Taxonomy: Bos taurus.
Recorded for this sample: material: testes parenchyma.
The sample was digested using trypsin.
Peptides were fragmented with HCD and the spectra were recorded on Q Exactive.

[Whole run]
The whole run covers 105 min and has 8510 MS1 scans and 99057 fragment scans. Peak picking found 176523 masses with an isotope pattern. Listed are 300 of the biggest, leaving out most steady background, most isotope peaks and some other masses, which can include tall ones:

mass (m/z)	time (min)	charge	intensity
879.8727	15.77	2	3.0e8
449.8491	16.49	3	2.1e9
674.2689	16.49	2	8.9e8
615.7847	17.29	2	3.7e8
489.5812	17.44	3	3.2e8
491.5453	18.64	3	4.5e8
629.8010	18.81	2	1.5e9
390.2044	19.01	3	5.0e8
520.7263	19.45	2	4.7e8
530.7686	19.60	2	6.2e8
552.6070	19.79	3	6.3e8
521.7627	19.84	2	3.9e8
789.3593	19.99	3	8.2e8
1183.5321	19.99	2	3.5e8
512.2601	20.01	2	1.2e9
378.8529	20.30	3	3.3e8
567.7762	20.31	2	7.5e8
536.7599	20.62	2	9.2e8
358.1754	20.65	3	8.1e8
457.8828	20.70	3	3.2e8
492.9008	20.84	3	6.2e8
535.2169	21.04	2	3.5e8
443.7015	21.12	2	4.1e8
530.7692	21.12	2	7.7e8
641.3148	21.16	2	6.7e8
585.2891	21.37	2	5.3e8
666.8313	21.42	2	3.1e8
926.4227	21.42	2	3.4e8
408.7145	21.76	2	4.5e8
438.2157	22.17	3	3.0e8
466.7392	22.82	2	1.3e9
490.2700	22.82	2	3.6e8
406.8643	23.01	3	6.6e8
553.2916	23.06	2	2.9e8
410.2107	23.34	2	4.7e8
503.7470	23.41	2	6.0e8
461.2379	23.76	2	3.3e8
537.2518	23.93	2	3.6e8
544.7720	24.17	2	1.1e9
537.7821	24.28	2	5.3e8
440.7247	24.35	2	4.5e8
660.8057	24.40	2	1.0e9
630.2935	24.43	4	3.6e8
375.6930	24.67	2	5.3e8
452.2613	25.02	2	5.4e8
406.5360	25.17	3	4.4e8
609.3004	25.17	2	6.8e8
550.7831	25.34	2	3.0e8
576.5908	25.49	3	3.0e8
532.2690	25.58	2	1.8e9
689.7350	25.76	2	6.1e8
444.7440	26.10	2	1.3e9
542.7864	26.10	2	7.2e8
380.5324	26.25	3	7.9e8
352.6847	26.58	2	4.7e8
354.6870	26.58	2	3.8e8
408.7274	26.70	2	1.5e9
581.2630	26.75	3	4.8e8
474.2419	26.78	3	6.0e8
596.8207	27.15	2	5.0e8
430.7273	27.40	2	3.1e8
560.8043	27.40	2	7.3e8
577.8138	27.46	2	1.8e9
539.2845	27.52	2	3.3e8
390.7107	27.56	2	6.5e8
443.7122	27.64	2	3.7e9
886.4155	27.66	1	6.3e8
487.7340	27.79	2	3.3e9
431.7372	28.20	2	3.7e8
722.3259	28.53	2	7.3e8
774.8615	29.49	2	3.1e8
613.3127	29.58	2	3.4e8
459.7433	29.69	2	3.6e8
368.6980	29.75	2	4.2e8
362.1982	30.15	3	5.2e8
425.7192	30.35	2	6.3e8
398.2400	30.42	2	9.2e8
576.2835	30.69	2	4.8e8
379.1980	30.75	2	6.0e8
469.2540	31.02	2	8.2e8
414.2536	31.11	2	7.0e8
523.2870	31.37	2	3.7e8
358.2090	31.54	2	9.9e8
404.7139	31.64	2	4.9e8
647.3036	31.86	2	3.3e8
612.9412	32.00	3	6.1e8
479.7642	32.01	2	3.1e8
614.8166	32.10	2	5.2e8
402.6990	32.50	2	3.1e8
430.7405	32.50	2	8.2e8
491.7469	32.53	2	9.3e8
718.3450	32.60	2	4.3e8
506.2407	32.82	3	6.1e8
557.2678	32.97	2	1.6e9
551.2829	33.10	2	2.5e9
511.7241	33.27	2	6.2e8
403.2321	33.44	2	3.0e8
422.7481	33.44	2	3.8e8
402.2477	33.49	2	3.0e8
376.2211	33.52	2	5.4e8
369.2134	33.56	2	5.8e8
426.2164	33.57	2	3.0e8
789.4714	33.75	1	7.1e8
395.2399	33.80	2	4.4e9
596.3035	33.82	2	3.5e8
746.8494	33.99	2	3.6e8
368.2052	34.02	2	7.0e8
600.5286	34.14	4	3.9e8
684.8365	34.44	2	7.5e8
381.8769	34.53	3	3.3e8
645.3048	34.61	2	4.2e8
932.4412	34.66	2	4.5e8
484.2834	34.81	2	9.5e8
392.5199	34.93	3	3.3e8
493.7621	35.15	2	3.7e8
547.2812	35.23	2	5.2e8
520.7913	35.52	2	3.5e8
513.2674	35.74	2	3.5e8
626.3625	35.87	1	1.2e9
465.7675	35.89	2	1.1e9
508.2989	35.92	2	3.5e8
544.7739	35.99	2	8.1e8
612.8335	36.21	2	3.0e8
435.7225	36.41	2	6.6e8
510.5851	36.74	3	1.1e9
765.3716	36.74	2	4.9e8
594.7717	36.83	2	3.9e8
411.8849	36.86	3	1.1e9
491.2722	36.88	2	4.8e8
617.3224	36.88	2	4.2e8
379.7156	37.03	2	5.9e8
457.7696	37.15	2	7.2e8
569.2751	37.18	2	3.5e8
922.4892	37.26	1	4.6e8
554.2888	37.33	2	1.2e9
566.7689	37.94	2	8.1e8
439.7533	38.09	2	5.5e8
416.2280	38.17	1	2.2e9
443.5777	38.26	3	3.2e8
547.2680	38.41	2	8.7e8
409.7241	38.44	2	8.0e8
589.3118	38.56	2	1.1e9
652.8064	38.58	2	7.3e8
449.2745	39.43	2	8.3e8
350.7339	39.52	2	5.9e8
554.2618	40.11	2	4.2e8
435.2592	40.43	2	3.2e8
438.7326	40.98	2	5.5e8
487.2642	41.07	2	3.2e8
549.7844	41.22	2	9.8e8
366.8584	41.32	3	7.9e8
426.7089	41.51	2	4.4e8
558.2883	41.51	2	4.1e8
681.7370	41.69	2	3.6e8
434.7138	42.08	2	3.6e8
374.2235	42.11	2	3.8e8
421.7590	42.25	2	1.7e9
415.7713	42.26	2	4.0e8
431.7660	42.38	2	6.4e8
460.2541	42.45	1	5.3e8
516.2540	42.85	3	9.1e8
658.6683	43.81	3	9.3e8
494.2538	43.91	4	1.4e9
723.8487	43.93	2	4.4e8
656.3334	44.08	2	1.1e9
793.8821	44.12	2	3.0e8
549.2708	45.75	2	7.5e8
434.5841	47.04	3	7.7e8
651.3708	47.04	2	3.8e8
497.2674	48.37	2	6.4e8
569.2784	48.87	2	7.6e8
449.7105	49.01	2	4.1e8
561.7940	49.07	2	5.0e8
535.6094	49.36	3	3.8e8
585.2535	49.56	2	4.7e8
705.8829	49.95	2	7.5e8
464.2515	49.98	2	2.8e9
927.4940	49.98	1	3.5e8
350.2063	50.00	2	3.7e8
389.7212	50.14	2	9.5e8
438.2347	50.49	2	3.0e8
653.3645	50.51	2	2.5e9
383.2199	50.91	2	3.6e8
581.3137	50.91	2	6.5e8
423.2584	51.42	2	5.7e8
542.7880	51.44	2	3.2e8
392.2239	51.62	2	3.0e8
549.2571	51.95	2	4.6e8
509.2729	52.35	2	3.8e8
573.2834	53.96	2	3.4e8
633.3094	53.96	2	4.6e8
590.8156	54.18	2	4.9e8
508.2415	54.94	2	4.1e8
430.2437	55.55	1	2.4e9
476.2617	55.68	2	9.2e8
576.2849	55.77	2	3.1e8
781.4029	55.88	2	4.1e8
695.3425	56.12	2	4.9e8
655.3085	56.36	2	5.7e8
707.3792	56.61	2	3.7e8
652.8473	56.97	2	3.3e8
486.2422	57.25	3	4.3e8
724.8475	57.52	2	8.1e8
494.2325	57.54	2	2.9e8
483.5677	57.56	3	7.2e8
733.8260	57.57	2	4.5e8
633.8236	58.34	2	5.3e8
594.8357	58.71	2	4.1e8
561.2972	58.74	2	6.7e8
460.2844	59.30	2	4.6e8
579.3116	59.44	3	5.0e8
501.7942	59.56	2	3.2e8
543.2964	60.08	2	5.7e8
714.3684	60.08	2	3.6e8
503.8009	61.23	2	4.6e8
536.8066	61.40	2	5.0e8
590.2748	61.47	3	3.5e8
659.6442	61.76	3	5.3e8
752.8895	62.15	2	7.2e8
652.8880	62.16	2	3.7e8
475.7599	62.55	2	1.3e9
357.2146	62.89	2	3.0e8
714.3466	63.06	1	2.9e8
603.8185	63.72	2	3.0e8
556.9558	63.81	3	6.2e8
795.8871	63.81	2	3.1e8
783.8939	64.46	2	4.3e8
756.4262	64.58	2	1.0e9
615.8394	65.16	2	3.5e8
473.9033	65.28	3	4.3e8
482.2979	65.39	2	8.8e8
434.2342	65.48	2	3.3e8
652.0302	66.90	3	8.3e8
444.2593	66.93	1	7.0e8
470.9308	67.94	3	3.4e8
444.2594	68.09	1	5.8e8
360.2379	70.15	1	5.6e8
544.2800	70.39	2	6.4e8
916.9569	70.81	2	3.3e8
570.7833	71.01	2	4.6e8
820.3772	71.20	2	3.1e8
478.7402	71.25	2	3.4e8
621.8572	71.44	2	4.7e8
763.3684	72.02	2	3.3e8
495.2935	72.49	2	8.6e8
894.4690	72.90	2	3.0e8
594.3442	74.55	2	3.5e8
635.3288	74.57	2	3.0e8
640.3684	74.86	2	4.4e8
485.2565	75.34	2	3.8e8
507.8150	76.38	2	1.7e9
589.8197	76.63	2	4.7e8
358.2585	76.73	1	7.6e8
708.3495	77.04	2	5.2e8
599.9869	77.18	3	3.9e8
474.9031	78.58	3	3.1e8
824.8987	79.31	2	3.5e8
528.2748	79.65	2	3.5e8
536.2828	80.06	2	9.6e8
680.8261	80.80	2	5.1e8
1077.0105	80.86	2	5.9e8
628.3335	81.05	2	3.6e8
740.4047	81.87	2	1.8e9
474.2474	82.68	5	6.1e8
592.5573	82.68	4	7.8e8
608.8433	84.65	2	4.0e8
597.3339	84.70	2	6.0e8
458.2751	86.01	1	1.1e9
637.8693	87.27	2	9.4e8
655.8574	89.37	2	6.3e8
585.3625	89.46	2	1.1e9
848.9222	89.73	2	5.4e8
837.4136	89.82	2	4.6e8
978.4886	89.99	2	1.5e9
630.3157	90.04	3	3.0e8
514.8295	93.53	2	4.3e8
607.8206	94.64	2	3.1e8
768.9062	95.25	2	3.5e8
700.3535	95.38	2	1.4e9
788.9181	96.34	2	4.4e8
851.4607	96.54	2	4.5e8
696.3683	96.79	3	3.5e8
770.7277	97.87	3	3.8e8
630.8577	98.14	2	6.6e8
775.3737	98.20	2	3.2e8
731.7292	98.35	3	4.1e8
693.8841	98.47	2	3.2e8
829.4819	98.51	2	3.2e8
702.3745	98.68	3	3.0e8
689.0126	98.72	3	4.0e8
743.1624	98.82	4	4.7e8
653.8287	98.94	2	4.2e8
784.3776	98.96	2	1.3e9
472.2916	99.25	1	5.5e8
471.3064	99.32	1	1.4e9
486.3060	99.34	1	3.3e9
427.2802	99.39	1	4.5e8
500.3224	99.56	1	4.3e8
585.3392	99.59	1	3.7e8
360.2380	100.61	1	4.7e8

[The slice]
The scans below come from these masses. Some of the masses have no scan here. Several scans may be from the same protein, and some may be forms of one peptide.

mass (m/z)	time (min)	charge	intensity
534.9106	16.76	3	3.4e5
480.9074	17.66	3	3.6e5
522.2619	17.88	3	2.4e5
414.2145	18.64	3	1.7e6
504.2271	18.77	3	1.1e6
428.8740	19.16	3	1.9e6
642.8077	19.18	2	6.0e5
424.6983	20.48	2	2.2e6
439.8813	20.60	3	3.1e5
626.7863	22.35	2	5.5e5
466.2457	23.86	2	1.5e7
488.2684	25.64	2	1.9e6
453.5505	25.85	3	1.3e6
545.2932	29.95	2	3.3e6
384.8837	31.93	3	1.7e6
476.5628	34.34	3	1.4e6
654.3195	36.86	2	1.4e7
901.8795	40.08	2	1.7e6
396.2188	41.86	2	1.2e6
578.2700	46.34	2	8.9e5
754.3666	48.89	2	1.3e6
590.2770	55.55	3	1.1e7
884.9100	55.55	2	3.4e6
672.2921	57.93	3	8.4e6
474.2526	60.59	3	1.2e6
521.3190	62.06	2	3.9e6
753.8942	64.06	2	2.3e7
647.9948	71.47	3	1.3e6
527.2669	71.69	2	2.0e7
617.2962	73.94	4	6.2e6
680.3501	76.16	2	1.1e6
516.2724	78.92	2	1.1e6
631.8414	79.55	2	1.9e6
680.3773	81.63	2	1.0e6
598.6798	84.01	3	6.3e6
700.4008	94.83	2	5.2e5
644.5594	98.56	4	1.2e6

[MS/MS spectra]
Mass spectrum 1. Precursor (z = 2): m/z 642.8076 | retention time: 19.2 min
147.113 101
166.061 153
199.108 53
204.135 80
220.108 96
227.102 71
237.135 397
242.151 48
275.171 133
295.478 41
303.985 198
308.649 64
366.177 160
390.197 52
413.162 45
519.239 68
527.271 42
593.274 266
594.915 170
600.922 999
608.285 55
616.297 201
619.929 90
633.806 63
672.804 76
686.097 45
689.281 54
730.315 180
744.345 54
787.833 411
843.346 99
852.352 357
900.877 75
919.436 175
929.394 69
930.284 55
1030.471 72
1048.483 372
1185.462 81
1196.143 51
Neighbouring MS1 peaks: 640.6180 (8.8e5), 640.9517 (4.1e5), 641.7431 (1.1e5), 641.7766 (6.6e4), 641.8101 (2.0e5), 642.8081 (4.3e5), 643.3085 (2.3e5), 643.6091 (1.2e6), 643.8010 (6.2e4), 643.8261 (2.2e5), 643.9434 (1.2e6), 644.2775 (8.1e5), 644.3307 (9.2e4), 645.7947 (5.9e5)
Candidates:
1. VHEGETIEDGAK - 99%
Interpreted peaks:
147.113  y1
275.171  y3
390.197  y4
519.239  y5
919.436  y9
1048.483  y10
593.274  y11++
237.135  b2
366.177  b3
1030.471  y10-H2O
633.806  p-H2O++

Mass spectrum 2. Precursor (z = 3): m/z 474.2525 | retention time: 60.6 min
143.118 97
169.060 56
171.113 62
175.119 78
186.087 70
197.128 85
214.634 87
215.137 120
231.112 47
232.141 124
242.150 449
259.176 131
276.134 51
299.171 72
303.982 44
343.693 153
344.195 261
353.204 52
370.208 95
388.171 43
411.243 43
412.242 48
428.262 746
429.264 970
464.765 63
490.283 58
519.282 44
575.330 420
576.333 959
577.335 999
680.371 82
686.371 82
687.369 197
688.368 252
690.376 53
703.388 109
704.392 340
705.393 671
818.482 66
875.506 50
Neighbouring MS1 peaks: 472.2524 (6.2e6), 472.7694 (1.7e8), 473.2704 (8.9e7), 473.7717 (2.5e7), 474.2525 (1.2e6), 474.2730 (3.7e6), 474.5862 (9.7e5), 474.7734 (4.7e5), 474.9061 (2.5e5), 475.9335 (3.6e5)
Candidates:
1. GQLEAELTEFRK - 90%
Interpreted peaks:
680.371  y5
186.087  b2
299.171  b3
169.060  b2-NH3

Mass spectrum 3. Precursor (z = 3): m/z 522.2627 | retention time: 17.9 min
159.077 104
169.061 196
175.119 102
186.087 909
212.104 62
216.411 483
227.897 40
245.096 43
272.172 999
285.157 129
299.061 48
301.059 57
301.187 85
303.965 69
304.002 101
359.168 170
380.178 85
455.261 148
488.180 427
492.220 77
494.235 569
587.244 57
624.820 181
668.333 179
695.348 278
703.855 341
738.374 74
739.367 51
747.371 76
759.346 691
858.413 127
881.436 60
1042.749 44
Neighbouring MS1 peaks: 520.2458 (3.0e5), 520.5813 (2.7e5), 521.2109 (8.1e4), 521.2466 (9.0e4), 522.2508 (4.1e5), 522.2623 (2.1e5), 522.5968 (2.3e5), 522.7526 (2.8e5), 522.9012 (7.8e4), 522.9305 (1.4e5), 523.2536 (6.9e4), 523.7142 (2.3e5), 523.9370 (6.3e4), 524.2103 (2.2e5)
Candidates:
1. ASASPRQEPGEPGGPK - 90%
Interpreted peaks:
301.187  y3
455.261  y5
738.374  y8
624.820  y12++
668.333  y13++
703.855  y14++
747.371  y15++
159.077  b2
695.348  y14-NH3++
212.104  b3-H2O

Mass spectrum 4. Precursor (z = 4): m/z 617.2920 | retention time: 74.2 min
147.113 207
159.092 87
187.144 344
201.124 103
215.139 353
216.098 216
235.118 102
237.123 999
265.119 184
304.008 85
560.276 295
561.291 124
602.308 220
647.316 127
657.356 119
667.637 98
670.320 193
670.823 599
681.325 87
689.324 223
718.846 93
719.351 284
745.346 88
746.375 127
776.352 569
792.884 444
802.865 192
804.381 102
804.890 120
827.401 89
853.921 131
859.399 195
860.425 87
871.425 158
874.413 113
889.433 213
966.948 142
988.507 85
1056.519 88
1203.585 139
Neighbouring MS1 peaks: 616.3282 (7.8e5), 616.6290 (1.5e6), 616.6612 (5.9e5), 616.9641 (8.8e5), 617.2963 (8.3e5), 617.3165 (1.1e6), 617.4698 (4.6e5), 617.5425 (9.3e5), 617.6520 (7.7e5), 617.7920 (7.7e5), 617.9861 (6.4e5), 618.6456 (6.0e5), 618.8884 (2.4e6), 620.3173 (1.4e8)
Candidates:
1. LGFSESQIDEIDHDYERDGLK - 90%
Interpreted peaks:
147.113  y1
745.346  y12++
802.865  y13++
859.399  y14++
966.948  y16++

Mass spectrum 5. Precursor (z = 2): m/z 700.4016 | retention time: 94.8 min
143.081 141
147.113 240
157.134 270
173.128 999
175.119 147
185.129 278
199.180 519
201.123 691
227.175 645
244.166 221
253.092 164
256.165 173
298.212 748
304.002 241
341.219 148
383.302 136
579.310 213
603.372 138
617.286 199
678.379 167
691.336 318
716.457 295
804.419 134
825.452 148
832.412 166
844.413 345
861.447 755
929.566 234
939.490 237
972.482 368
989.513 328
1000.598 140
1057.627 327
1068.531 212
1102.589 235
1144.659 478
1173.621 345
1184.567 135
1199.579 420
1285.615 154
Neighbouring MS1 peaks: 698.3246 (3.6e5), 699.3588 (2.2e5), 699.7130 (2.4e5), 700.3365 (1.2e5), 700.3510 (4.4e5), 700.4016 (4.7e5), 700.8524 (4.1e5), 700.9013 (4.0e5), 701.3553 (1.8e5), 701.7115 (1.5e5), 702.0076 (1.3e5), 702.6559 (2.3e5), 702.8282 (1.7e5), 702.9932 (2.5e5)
Candidates:
1. LLALQGIANDFPK - 99%
Interpreted peaks:
147.113  y1
244.166  y2
691.336  y6
804.419  y7
861.447  y8
989.513  y9
1102.589  y10
1173.621  y11
227.175  b2
298.212  b3
844.413  y8-NH3
972.482  y9-NH3
199.180  a2
157.134  internal-LA-CO
185.129  internal-LA
Probable co-eluting peptide: TVMENFVAFVDK, 2+, precursor 700.35. Ions: b2 201.123, y5 579.310, y6 678.379, y7 825.452, y8 939.490, y9 1068.531, y10 1199.579

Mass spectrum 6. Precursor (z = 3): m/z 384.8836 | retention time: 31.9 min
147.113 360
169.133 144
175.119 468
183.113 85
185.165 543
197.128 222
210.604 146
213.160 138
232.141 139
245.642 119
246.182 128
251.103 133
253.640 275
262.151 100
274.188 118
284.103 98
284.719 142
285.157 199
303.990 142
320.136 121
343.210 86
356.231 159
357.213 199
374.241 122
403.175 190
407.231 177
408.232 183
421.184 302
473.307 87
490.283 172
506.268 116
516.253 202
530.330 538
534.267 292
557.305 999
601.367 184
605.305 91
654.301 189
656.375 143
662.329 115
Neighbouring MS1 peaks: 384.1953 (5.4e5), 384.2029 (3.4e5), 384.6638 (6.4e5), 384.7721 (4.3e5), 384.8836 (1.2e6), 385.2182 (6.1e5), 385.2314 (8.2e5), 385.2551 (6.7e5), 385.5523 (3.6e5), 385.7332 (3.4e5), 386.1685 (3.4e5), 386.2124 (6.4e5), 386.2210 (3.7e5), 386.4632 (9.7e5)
Candidates:
1. EAHTLAGVQVK - 99%
Interpreted peaks:
147.113  y1
246.182  y2
374.241  y3
473.307  y4
530.330  y5
601.367  y6
356.231  y3-H2O
357.213  y3-NH3
320.136  b3-H2O
421.184  b4-H2O
534.267  b5-H2O
605.305  b6-H2O
662.329  b7-H2O
285.157  internal-GVQ

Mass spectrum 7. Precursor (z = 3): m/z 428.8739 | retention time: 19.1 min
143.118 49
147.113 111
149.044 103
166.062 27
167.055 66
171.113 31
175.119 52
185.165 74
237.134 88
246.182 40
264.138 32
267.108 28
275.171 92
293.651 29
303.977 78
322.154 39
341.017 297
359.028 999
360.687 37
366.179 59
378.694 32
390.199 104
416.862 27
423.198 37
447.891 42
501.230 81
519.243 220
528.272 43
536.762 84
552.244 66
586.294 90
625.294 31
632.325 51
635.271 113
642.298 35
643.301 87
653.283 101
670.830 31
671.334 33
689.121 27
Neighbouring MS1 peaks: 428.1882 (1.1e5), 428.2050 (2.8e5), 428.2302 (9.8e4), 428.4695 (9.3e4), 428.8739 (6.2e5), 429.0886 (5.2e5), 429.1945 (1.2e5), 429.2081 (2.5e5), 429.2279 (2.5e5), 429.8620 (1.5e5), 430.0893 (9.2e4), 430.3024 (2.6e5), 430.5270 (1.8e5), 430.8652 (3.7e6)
Same neutral mass as scan 1, in a different charge state and at about the same time. The peaks in common include that scan's b2, b3, y1, y3, y4 and y5.
Candidates:
1. VHEGETIEDGAK - 99%
Interpreted peaks:
147.113  y1
275.171  y3
390.199  y4
519.243  y5
632.325  y6
237.134  b2
366.179  b3
423.198  b4
552.244  b5
653.283  b6
501.230  y5-H2O
635.271  b6-H2O
625.294  a6

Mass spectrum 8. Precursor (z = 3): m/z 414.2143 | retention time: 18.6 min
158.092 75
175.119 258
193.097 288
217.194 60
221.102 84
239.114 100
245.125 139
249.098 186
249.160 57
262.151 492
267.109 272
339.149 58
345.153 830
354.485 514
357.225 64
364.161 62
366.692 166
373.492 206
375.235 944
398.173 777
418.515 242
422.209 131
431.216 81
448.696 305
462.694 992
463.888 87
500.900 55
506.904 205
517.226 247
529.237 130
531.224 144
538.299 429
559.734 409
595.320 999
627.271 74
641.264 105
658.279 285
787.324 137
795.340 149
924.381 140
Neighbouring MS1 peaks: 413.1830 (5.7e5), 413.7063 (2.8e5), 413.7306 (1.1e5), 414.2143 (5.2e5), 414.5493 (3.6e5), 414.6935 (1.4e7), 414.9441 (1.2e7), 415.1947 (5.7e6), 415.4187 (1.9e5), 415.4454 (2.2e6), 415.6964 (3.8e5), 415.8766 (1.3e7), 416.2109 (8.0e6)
Candidates:
1. LTQEHIESQR - 60%
2. GSSSLDRLYSR - 15%
3. none of these - 25%
The fragments do not clearly separate these candidates.
Interpreted peaks (first sequence):
175.119  y1
158.092  y1-NH3

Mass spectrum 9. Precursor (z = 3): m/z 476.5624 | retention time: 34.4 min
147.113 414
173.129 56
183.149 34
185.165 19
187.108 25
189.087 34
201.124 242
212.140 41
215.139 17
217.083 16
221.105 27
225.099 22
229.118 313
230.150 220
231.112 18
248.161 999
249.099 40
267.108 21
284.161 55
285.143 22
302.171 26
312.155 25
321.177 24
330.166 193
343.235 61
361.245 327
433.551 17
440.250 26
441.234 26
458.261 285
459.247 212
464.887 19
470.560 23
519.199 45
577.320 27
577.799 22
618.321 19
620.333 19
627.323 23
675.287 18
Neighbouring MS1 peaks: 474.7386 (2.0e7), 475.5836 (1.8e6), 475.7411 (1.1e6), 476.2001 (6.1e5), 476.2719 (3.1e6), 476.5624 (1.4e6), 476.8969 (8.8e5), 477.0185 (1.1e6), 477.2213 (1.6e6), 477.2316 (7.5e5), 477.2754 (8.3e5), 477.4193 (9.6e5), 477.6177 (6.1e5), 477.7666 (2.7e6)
Candidates:
1. EHC[Carbamidomethyl]TFNHELLK - 60%
2. none of these - 40%
Interpreted peaks:
147.113  y1
433.551  y10+++
267.108  b2
249.099  b2-H2O
519.199  b8-H2O++
470.560  p-H2O+++

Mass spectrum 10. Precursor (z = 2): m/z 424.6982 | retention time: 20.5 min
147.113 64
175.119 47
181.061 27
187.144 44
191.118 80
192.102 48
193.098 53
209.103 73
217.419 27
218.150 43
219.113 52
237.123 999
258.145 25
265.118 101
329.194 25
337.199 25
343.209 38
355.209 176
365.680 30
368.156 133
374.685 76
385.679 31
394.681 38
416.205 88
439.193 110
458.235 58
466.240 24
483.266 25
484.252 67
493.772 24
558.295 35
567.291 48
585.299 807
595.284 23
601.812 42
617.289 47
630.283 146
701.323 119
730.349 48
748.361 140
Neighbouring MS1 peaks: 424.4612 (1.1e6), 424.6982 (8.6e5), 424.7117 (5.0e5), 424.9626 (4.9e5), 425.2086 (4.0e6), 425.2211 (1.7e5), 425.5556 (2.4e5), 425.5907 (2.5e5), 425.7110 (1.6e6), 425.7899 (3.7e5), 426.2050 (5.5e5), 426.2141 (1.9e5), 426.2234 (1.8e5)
Candidates:
1. FDGAEGPR - 90%
Interpreted peaks:
175.119  y1
329.194  y3
458.235  y4
701.323  y7

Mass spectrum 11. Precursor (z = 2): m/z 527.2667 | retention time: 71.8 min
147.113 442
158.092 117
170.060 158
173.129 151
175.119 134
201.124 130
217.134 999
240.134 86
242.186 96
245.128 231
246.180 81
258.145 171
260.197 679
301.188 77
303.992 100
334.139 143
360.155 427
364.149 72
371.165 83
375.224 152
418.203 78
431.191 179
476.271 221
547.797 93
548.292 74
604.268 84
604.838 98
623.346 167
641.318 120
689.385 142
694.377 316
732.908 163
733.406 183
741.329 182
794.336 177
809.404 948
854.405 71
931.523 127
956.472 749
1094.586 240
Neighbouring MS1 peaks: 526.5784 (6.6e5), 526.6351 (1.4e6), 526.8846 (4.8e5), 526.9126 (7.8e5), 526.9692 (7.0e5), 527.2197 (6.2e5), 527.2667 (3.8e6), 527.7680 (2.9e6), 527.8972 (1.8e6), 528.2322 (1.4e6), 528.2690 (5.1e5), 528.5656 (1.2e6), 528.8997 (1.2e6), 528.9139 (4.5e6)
Candidates: unknown

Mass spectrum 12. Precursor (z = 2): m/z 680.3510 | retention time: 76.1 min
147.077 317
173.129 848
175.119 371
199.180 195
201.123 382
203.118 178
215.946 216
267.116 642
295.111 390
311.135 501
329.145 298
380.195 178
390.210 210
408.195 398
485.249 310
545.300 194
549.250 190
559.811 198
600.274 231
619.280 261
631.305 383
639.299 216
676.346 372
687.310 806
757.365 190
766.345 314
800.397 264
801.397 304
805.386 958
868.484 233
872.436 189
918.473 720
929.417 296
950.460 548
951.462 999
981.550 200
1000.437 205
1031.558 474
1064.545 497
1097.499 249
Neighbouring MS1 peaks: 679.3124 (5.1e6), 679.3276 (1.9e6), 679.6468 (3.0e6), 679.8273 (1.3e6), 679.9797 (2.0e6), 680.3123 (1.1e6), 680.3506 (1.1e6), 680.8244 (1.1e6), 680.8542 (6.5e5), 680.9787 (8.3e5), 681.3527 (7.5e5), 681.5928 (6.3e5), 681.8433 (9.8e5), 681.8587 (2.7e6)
Candidates:
1. EAQLLEMEALGR - 99%
Interpreted peaks:
175.119  y1
545.300  y5
676.346  y6
805.386  y7
918.473  y8
1031.558  y9
329.145  b3
311.135  b3-H2O
Probable co-eluting peptide: AFTHTAQYDEAISDYFR, 3+, precursor 678.98. Ions: y3 485.249, y4 600.274, y5 687.310, b7 757.365, y6 800.397

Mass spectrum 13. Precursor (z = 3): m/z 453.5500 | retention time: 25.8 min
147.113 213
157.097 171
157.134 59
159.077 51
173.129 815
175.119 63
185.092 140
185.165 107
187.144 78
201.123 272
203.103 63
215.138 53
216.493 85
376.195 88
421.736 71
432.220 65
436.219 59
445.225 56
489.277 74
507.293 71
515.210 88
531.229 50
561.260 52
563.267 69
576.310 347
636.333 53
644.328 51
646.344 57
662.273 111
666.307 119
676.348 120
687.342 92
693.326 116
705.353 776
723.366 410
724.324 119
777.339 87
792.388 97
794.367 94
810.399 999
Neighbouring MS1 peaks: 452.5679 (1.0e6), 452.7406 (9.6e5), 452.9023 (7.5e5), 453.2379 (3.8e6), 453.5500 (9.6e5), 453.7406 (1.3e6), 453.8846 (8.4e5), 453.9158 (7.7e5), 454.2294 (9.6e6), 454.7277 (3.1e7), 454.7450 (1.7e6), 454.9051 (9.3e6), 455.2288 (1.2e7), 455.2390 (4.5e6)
Candidates:
1. LSAEDAQLHC[Carbamidomethyl]SK - 75%
2. none of these - 25%
Interpreted peaks:
147.113  y1
531.229  y4
644.328  y5
201.123  b2
810.399  b8-H2O
173.129  a2

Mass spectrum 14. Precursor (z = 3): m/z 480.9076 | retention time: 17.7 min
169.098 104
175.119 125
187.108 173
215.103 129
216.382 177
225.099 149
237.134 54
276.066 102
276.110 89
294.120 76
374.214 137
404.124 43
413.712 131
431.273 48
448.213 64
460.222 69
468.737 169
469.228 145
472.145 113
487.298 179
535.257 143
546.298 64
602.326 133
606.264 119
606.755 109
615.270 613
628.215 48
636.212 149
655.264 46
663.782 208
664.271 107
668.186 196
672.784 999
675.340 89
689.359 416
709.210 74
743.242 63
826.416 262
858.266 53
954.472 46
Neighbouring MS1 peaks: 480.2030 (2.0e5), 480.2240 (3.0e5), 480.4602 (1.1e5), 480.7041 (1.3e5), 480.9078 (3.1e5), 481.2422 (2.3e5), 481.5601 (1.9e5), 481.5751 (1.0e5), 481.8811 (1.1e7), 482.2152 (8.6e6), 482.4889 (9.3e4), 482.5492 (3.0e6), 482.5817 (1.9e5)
Against scan 1, this peptide measures about 156.10 Da heavier. Recurring here: scan 1's b2. Shifted by that mass: that scan's y3 to 431.273 (y4 here), y4 to 546.298 (y5 here), y5 to 675.340 (y6 here).
Candidates:
1. VHEGETIEDGAKR - 90%
Interpreted peaks:
175.119  y1
431.273  y4
546.298  y5
675.340  y6
237.134  b2
448.213  b8++
Probable co-eluting peptide: VDC[Carbamidomethyl]DQHSDIAQR, 3+, precursor 481.88. Ions: b2 215.103, y3 374.214, y4 487.298, y5 602.326, y6 689.359, y7 826.416, y8 954.472

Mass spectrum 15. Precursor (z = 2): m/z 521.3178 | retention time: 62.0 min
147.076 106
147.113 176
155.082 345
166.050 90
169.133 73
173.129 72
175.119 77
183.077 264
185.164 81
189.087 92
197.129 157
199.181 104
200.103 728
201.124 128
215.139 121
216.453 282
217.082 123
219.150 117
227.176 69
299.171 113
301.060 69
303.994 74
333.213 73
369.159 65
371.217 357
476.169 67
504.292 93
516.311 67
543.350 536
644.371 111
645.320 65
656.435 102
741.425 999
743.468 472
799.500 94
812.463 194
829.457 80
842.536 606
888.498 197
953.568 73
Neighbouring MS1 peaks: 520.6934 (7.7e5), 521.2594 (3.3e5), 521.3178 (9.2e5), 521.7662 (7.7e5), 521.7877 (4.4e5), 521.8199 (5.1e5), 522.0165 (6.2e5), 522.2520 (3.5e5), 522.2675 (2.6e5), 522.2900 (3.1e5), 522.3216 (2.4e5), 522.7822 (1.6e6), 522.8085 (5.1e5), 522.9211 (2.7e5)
Candidates:
1. AQVSIPLSVK - 99%
Interpreted peaks:
147.113  y1
333.213  y3
543.350  y5
656.435  y6
743.468  y7
842.536  y8
200.103  b2
299.171  b3
953.568  y9-NH3
183.077  b2-NH3
173.129  internal-SI-CO
201.124  internal-SI
Probable co-eluting peptide: GPFPQELVR, 2+, precursor 521.79. Ions: b2 155.082, y1 175.119, y4 516.311, y5 644.371, y6 741.425, y7 888.498

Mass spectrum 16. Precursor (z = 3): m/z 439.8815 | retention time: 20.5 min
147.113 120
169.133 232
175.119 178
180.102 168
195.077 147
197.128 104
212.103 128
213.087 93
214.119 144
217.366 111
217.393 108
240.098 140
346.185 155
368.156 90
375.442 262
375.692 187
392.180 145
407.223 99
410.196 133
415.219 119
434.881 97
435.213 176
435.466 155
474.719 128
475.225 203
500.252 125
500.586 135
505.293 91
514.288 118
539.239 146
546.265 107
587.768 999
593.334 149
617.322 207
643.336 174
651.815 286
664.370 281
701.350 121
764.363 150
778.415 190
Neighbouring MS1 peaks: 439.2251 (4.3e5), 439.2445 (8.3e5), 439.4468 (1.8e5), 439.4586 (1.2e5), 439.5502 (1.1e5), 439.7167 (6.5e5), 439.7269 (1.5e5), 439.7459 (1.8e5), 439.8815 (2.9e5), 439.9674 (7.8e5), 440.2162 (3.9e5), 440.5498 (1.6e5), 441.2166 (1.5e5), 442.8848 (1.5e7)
Candidates:
1. K[Carboxymethyl]EVVEEAENGR - 70%
2. none of these - 30%
Interpreted peaks:
175.119  y1
346.185  y3
475.225  y4
546.265  y5
415.219  b3
514.288  b4
643.336  b5

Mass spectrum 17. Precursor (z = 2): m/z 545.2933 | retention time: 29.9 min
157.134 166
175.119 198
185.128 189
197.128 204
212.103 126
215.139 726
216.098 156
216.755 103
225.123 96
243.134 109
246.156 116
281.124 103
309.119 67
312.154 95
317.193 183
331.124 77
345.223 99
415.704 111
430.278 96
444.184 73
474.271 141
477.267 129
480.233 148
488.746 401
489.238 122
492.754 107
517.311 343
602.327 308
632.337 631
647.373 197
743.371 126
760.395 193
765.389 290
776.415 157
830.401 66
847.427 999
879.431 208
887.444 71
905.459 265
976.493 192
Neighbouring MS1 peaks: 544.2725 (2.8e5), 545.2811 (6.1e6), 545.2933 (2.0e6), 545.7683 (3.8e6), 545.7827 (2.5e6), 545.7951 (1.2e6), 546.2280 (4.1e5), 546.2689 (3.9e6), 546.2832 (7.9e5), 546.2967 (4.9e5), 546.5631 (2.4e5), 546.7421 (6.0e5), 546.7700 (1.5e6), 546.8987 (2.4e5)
Candidates:
1. LAEEGLGTTAK - 95%
Interpreted peaks:
477.267  y5
647.373  y7
776.415  y8
905.459  y9
976.493  y10
488.746  y10++
185.128  b2
887.444  y9-H2O
480.233  y10-NH3++
157.134  a2

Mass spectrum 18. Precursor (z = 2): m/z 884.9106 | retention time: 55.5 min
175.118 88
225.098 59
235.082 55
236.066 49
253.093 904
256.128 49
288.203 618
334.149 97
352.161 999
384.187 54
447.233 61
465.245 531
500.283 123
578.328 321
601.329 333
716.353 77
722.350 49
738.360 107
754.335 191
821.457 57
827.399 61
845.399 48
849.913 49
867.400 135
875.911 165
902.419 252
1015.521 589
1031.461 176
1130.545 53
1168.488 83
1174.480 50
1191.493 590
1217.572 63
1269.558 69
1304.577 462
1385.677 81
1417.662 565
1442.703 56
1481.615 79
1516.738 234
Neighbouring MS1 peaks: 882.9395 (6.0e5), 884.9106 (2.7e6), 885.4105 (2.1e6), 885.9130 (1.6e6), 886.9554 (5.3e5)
Candidates:
1. DHVLLC[Carbamidomethyl]EGEDTPDLR - 99%
Interpreted peaks:
175.118  y1
288.203  y2
500.283  y4
601.329  y5
716.353  y6
845.399  y7
902.419  y8
1031.461  y9
1191.493  y10
1304.577  y11
1417.662  y12
1516.738  y13
827.399  y14++
253.093  b2
352.161  b3
465.245  b4
578.328  b5
738.360  b6
867.400  b7
1168.488  b10
1481.615  b13
235.082  b2-H2O
334.149  b3-H2O
447.233  b4-H2O
225.098  a2
875.911  p-H2O++

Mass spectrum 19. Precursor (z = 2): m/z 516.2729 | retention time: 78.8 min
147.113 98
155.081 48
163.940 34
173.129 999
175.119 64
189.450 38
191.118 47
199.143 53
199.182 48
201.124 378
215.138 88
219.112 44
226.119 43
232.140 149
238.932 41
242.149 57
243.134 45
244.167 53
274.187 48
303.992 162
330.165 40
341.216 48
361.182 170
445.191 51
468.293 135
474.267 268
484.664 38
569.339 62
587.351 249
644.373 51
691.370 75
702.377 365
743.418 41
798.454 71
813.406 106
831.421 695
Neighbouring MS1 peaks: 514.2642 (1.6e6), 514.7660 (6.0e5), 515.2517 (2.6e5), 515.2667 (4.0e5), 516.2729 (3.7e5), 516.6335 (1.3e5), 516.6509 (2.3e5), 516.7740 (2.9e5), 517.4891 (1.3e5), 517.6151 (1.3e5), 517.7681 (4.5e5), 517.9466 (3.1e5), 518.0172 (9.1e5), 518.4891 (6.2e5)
Candidates:
1. SLEDLLEGR - 99%
Interpreted peaks:
175.119  y1
232.140  y2
361.182  y3
474.267  y4
587.351  y5
702.377  y6
831.421  y7
201.124  b2
330.165  b3
445.191  b4
569.339  y5-H2O
813.406  y7-H2O
173.129  a2
215.138  internal-LE-CO
243.134  internal-LE

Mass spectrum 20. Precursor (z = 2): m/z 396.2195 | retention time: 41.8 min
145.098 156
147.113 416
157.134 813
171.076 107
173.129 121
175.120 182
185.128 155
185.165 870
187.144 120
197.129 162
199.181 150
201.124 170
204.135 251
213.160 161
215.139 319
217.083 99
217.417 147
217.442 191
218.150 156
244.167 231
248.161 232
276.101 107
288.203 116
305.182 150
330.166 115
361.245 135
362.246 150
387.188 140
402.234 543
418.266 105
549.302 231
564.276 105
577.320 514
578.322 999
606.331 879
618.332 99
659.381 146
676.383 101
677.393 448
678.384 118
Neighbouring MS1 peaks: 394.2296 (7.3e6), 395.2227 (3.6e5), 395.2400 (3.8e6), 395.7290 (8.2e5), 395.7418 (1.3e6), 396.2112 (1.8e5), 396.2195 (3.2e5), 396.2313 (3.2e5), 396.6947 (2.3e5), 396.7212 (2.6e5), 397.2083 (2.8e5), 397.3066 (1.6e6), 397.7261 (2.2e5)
Candidates:
1. ELFPTGK - 99%
Interpreted peaks:
147.113  y1
204.135  y2
305.182  y3
402.234  y4
549.302  y5
215.139  a2

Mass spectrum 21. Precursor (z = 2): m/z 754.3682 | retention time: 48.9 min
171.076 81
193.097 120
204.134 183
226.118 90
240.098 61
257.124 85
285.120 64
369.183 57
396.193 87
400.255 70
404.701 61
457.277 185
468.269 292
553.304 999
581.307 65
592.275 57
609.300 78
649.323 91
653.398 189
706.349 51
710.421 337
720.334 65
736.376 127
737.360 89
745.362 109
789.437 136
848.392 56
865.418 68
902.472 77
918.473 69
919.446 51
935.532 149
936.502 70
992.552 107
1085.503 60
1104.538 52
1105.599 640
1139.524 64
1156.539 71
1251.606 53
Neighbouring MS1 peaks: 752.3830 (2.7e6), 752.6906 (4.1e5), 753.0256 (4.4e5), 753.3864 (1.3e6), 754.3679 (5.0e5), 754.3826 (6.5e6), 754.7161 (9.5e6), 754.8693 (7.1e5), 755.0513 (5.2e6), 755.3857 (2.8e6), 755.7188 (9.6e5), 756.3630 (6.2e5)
Candidates: unidentified

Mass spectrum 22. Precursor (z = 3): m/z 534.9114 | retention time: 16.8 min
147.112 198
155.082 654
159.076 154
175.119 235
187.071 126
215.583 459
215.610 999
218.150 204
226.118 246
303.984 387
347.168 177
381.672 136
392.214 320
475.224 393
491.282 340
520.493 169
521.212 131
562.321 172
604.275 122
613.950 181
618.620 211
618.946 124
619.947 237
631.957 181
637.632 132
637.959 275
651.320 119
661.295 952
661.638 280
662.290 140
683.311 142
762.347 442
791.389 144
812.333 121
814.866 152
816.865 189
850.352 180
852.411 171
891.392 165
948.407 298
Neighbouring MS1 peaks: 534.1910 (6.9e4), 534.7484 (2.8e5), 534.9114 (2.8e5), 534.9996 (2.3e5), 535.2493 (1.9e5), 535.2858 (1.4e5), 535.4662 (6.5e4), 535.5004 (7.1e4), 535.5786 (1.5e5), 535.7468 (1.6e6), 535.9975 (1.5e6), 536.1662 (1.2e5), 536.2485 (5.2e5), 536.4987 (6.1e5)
Candidates:
1. LC[Carbamidomethyl]HSQGENDAVSSAK - 90%
Interpreted peaks:
147.112  y1
218.150  y2
392.214  y4
491.282  y5
562.321  y6
791.389  y8
812.333  b7

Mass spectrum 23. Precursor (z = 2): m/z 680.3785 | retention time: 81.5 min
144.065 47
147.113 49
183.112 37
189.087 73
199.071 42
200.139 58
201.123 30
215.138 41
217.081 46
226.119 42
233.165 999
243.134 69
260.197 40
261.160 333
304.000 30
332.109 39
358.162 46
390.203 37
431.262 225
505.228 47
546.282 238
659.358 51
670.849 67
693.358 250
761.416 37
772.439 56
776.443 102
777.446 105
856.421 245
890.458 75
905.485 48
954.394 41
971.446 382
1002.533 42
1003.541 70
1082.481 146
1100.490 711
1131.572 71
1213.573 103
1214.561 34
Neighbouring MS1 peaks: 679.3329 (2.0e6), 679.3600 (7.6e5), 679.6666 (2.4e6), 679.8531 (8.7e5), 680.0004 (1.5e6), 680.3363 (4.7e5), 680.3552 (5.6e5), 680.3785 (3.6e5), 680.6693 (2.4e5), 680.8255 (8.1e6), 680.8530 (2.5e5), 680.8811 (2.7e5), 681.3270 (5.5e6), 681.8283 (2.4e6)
Candidates:
1. ATALLEEVATSVR - 90%
Interpreted peaks:
761.416  y7
890.458  y8
1003.541  y9
226.119  b3-H2O
Probable co-eluting peptide: FLEDYFDGNLK, 2+, precursor 680.82. Ions: y1 147.113, y2 260.197, b2 261.160, b3 390.203, y4 431.262, b4 505.228, y6 693.358, y7 856.421, y8 971.446, y9 1100.490, y10 1213.573

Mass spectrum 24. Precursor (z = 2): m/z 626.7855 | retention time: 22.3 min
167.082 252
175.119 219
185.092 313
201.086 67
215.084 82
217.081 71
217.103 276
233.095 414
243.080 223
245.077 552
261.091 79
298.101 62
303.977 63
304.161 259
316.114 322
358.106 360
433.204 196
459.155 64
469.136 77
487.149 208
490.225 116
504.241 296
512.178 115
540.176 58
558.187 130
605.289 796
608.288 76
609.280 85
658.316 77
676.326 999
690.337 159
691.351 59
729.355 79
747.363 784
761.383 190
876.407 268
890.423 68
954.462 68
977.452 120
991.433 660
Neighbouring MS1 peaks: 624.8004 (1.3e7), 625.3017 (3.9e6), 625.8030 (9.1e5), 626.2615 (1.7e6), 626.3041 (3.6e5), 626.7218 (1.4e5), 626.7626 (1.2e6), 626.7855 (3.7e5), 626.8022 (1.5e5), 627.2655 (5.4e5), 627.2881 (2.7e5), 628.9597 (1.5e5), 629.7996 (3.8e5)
Candidates:
1. SSTSEASLGEER - 90%
Interpreted peaks:
175.119  y1
304.161  y2
433.204  y3
490.225  y4
690.337  y6
761.383  y7
890.423  y8
977.452  y9
Probable co-eluting peptide: EMDEAATAEER, 2+, precursor 626.26. Ions: b2 261.091, y4 504.241, y5 605.289, y6 676.326, y7 747.363, y8 876.407, y9 991.433

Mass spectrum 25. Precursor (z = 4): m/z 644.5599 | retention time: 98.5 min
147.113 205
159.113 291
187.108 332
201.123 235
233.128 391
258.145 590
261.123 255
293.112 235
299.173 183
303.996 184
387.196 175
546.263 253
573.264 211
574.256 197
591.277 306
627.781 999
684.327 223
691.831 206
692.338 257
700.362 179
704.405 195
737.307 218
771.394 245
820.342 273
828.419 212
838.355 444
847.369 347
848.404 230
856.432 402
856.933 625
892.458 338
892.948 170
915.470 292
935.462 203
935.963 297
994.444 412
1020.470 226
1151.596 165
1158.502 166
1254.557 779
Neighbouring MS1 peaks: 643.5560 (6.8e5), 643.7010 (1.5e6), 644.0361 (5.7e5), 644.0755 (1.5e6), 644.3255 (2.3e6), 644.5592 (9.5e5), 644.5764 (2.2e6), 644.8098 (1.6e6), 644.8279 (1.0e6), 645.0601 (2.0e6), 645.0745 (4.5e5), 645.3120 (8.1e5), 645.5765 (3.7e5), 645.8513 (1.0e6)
Candidates:
1. KYSNEDTLSVALPYFWDHFDK - 90%
Interpreted peaks:
147.113  y1
546.263  y4
847.369  y6
994.444  y7
1254.557  y9
627.781  y9++
684.327  y10++
737.307  b6
838.355  b7
820.342  b7-H2O
1020.470  b9-H2O
258.145  internal-SVA

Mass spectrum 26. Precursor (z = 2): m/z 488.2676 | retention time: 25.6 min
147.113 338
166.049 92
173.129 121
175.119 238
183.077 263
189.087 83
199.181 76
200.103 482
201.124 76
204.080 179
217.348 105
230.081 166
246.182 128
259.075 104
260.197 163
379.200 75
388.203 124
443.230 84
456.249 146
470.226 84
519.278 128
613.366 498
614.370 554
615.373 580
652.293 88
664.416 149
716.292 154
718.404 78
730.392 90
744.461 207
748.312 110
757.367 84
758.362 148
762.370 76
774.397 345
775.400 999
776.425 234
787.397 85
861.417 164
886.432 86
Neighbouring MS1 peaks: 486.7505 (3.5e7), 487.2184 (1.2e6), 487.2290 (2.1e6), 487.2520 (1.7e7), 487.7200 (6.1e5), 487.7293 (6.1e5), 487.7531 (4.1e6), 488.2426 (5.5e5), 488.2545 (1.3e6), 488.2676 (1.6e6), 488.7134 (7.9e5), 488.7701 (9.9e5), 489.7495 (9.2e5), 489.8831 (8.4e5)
Candidates:
1. C[Carbamidomethyl]AADLGLKK - 90%
Interpreted peaks:
147.113  y1
744.461  y7
204.080  a2

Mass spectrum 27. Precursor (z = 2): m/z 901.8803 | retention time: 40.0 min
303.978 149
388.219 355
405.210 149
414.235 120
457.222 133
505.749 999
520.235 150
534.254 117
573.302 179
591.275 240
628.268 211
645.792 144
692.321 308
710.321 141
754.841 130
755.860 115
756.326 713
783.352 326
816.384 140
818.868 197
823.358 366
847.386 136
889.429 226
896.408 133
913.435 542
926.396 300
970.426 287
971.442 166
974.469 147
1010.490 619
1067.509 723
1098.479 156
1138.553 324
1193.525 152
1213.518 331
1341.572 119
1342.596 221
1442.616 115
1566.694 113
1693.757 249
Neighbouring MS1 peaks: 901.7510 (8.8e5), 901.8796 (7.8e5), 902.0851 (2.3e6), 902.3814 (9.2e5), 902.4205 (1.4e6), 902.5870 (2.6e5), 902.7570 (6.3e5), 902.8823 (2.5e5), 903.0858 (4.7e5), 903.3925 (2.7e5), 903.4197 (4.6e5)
Candidates:
1. GSSETQDQFMTADETR - 99%
Interpreted peaks:
405.210  y3
520.235  y4
591.275  y5
692.321  y6
823.358  y7
970.426  y8
1098.479  y9
1213.518  y10
1341.572  y11
1442.616  y12

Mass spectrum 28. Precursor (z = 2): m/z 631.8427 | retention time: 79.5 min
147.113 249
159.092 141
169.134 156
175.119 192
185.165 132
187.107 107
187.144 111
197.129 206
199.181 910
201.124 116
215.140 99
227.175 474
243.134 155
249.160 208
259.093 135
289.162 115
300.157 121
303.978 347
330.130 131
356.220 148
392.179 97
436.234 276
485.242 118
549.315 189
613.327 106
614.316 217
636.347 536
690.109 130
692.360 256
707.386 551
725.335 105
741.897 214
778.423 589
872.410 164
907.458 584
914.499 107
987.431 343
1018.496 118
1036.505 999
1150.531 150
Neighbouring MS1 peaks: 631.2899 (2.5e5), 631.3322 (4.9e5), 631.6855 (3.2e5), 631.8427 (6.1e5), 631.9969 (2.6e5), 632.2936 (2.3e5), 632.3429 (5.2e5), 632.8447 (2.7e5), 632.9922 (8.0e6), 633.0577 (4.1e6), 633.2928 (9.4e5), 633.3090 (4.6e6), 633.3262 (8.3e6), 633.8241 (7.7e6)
Candidates:
1. LLEEAASLFNR - 99%
Interpreted peaks:
175.119  y1
289.162  y2
436.234  y3
549.315  y4
636.347  y5
707.386  y6
778.423  y7
907.458  y8
1036.505  y9
227.175  b2
356.220  b3
1018.496  y9-H2O
199.181  a2
201.124  internal-SL
215.140  internal-LE-CO
243.134  internal-LE
259.093  internal-EE
330.130  internal-EEA

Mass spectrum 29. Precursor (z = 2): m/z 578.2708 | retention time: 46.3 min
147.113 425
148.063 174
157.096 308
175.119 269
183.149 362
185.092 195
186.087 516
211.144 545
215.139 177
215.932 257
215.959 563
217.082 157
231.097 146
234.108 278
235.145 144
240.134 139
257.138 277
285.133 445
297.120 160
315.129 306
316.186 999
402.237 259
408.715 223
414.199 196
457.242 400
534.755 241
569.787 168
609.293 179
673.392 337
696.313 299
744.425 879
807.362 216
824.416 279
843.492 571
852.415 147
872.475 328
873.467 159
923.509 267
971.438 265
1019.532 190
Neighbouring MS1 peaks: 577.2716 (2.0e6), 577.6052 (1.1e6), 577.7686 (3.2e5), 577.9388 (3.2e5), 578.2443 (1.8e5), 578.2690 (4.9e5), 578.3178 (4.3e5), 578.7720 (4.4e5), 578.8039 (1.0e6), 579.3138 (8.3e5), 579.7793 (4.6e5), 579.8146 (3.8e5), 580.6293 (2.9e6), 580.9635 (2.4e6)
Candidates:
1. SPFQSDFAEK - 99%
Interpreted peaks:
147.113  y1
609.293  y5
696.313  y6
971.438  y8
534.755  y9++
185.092  b2
807.362  y7-NH3
157.096  a2

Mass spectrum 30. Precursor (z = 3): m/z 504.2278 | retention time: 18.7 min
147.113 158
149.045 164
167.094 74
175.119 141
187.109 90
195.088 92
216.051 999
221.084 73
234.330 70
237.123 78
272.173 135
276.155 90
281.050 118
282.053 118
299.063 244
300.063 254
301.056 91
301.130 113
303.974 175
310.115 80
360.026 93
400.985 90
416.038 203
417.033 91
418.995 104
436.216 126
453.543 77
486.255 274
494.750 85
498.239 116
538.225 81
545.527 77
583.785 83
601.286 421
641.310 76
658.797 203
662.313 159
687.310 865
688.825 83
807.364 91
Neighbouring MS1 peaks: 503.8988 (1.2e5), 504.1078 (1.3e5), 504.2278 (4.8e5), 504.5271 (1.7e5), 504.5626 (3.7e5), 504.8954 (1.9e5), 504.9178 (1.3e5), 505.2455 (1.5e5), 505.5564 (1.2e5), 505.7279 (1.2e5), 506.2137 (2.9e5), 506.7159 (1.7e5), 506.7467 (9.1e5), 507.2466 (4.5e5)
Candidates:
1. HGDGYRYPESSSR - 99%
Interpreted peaks:
175.119  y1
436.216  y4
662.313  y6
601.286  y10++
658.797  y11++
687.310  y12++
195.088  b2
310.115  b3
807.364  y7-H2O
167.094  a2

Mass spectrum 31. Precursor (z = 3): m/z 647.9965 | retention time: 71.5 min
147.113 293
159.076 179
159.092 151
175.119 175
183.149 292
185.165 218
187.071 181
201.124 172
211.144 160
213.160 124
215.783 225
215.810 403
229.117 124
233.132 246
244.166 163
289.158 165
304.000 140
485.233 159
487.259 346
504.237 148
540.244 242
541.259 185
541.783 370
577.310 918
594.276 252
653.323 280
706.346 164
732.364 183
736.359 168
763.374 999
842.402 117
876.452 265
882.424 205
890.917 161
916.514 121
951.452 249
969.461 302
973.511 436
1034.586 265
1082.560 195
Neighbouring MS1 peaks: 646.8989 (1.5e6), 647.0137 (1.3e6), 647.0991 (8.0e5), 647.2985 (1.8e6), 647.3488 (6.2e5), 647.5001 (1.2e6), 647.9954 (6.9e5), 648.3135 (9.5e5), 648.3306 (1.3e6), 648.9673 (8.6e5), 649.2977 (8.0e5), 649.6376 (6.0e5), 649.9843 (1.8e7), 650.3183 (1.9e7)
Candidates:
1. DSSHLLTQSPLGEPTGFR - 99%
Interpreted peaks:
175.119  y1
577.310  y5
289.158  y5++
706.346  y6
763.374  y7
876.452  y8
973.511  y9
487.259  y9++
540.244  b5
653.323  b6
882.424  b8
969.461  b9
485.233  b9++
736.359  b7-H2O
951.452  b9-H2O
159.076  internal-TG
183.149  internal-PL-CO
187.071  internal-GE
211.144  internal-PL

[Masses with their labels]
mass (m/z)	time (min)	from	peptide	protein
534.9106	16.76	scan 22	LC[Carbamidomethyl]HSQGENDAVSSAK	C20H5orf22
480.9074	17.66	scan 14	VHEGETIEDGAKR	NUDT1
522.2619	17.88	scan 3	ASASPRQEPGEPGGPK	JPT2
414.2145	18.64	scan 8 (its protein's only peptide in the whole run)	LTQEHIESQR (uncertain)	VHL, if the peptide is right (rests on one peptide)
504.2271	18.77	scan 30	HGDGYRYPESSSR	DDX42
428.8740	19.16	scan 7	VHEGETIEDGAK	NUDT1
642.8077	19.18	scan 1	VHEGETIEDGAK	NUDT1
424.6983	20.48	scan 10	FDGAEGPR	LARP1
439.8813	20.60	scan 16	K[Carboxymethyl]EVVEEAENGR (uncertain)	PTMA, if the peptide is right
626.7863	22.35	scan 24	SSTSEASLGEER	WDR81
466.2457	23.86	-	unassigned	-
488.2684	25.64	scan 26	C[Carbamidomethyl]AADLGLKK	HINT1
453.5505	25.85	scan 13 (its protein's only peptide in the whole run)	LSAEDAQLHC[Carbamidomethyl]SK (uncertain)	CD93, if the peptide is right (rests on one peptide)
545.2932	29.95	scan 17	LAEEGLGTTAK	SYNE3
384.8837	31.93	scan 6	EAHTLAGVQVK	HDAC4
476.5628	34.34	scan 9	EHC[Carbamidomethyl]TFNHELLK (uncertain)	SYNE3, if the peptide is right
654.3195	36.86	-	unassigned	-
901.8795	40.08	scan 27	GSSETQDQFMTADETR	a variant or close relative of CD44
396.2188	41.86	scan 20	ELFPTGK	VPS39
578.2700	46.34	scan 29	SPFQSDFAEK	CRACD
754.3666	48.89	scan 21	unassigned	-
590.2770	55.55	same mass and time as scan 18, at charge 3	DHVLLC[Carbamidomethyl]EGEDTPDLR	JPT2
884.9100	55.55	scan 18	DHVLLC[Carbamidomethyl]EGEDTPDLR	JPT2
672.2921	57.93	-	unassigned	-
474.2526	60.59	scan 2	GQLEAELTEFRK	SYNE3
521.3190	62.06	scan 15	AQVSIPLSVK	RIPK1
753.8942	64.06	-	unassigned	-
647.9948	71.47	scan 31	DSSHLLTQSPLGEPTGFR	SYNE3
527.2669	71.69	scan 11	unassigned	-
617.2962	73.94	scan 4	LGFSESQIDEIDHDYERDGLK	RIPK1
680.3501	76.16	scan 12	EAQLLEMEALGR	SYNE3
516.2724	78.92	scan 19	SLEDLLEGR	SYNE3
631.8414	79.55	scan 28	LLEEAASLFNR	SYNE3
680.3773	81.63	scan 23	ATALLEEVATSVR	SYNE3
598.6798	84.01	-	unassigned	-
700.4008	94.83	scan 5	LLALQGIANDFPK	SYNE3
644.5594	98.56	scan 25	KYSNEDTLSVALPYFWDHFDK	EEF1G

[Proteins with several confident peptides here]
- Scans 1, 7 and 14: 2 peptides of Oxidized purine nucleoside triphosphate hydrolase (NUDT1, A0AAA9TBL4). These scans cover residues 39-51 of its 175 residues.
- Scans 2, 5, 12, 17, 19, 23, 28 and 31: 8 peptides of Nesprin-3 (SYNE3, A0AAA9SDZ4). These scans cover residues 283-293, 369-381, 448-459, 464-474, 625-637, 745-753, 811-822 and 1002-1019 of its 1086 residues. Scan 9 may belong here too.
- Scans 3 and 18: 2 peptides of Jupiter microtubule associated homolog 2 (JPT2, A0A3Q1N1K0). These scans cover residues 110-140 of its 208 residues.
- Scans 4 and 15: 2 peptides of Receptor-interacting serine/threonine-protein kinase 1 (RIPK1, A0AAF6DMH7). These scans cover residues 106-115 and 603-623 of its 669 residues.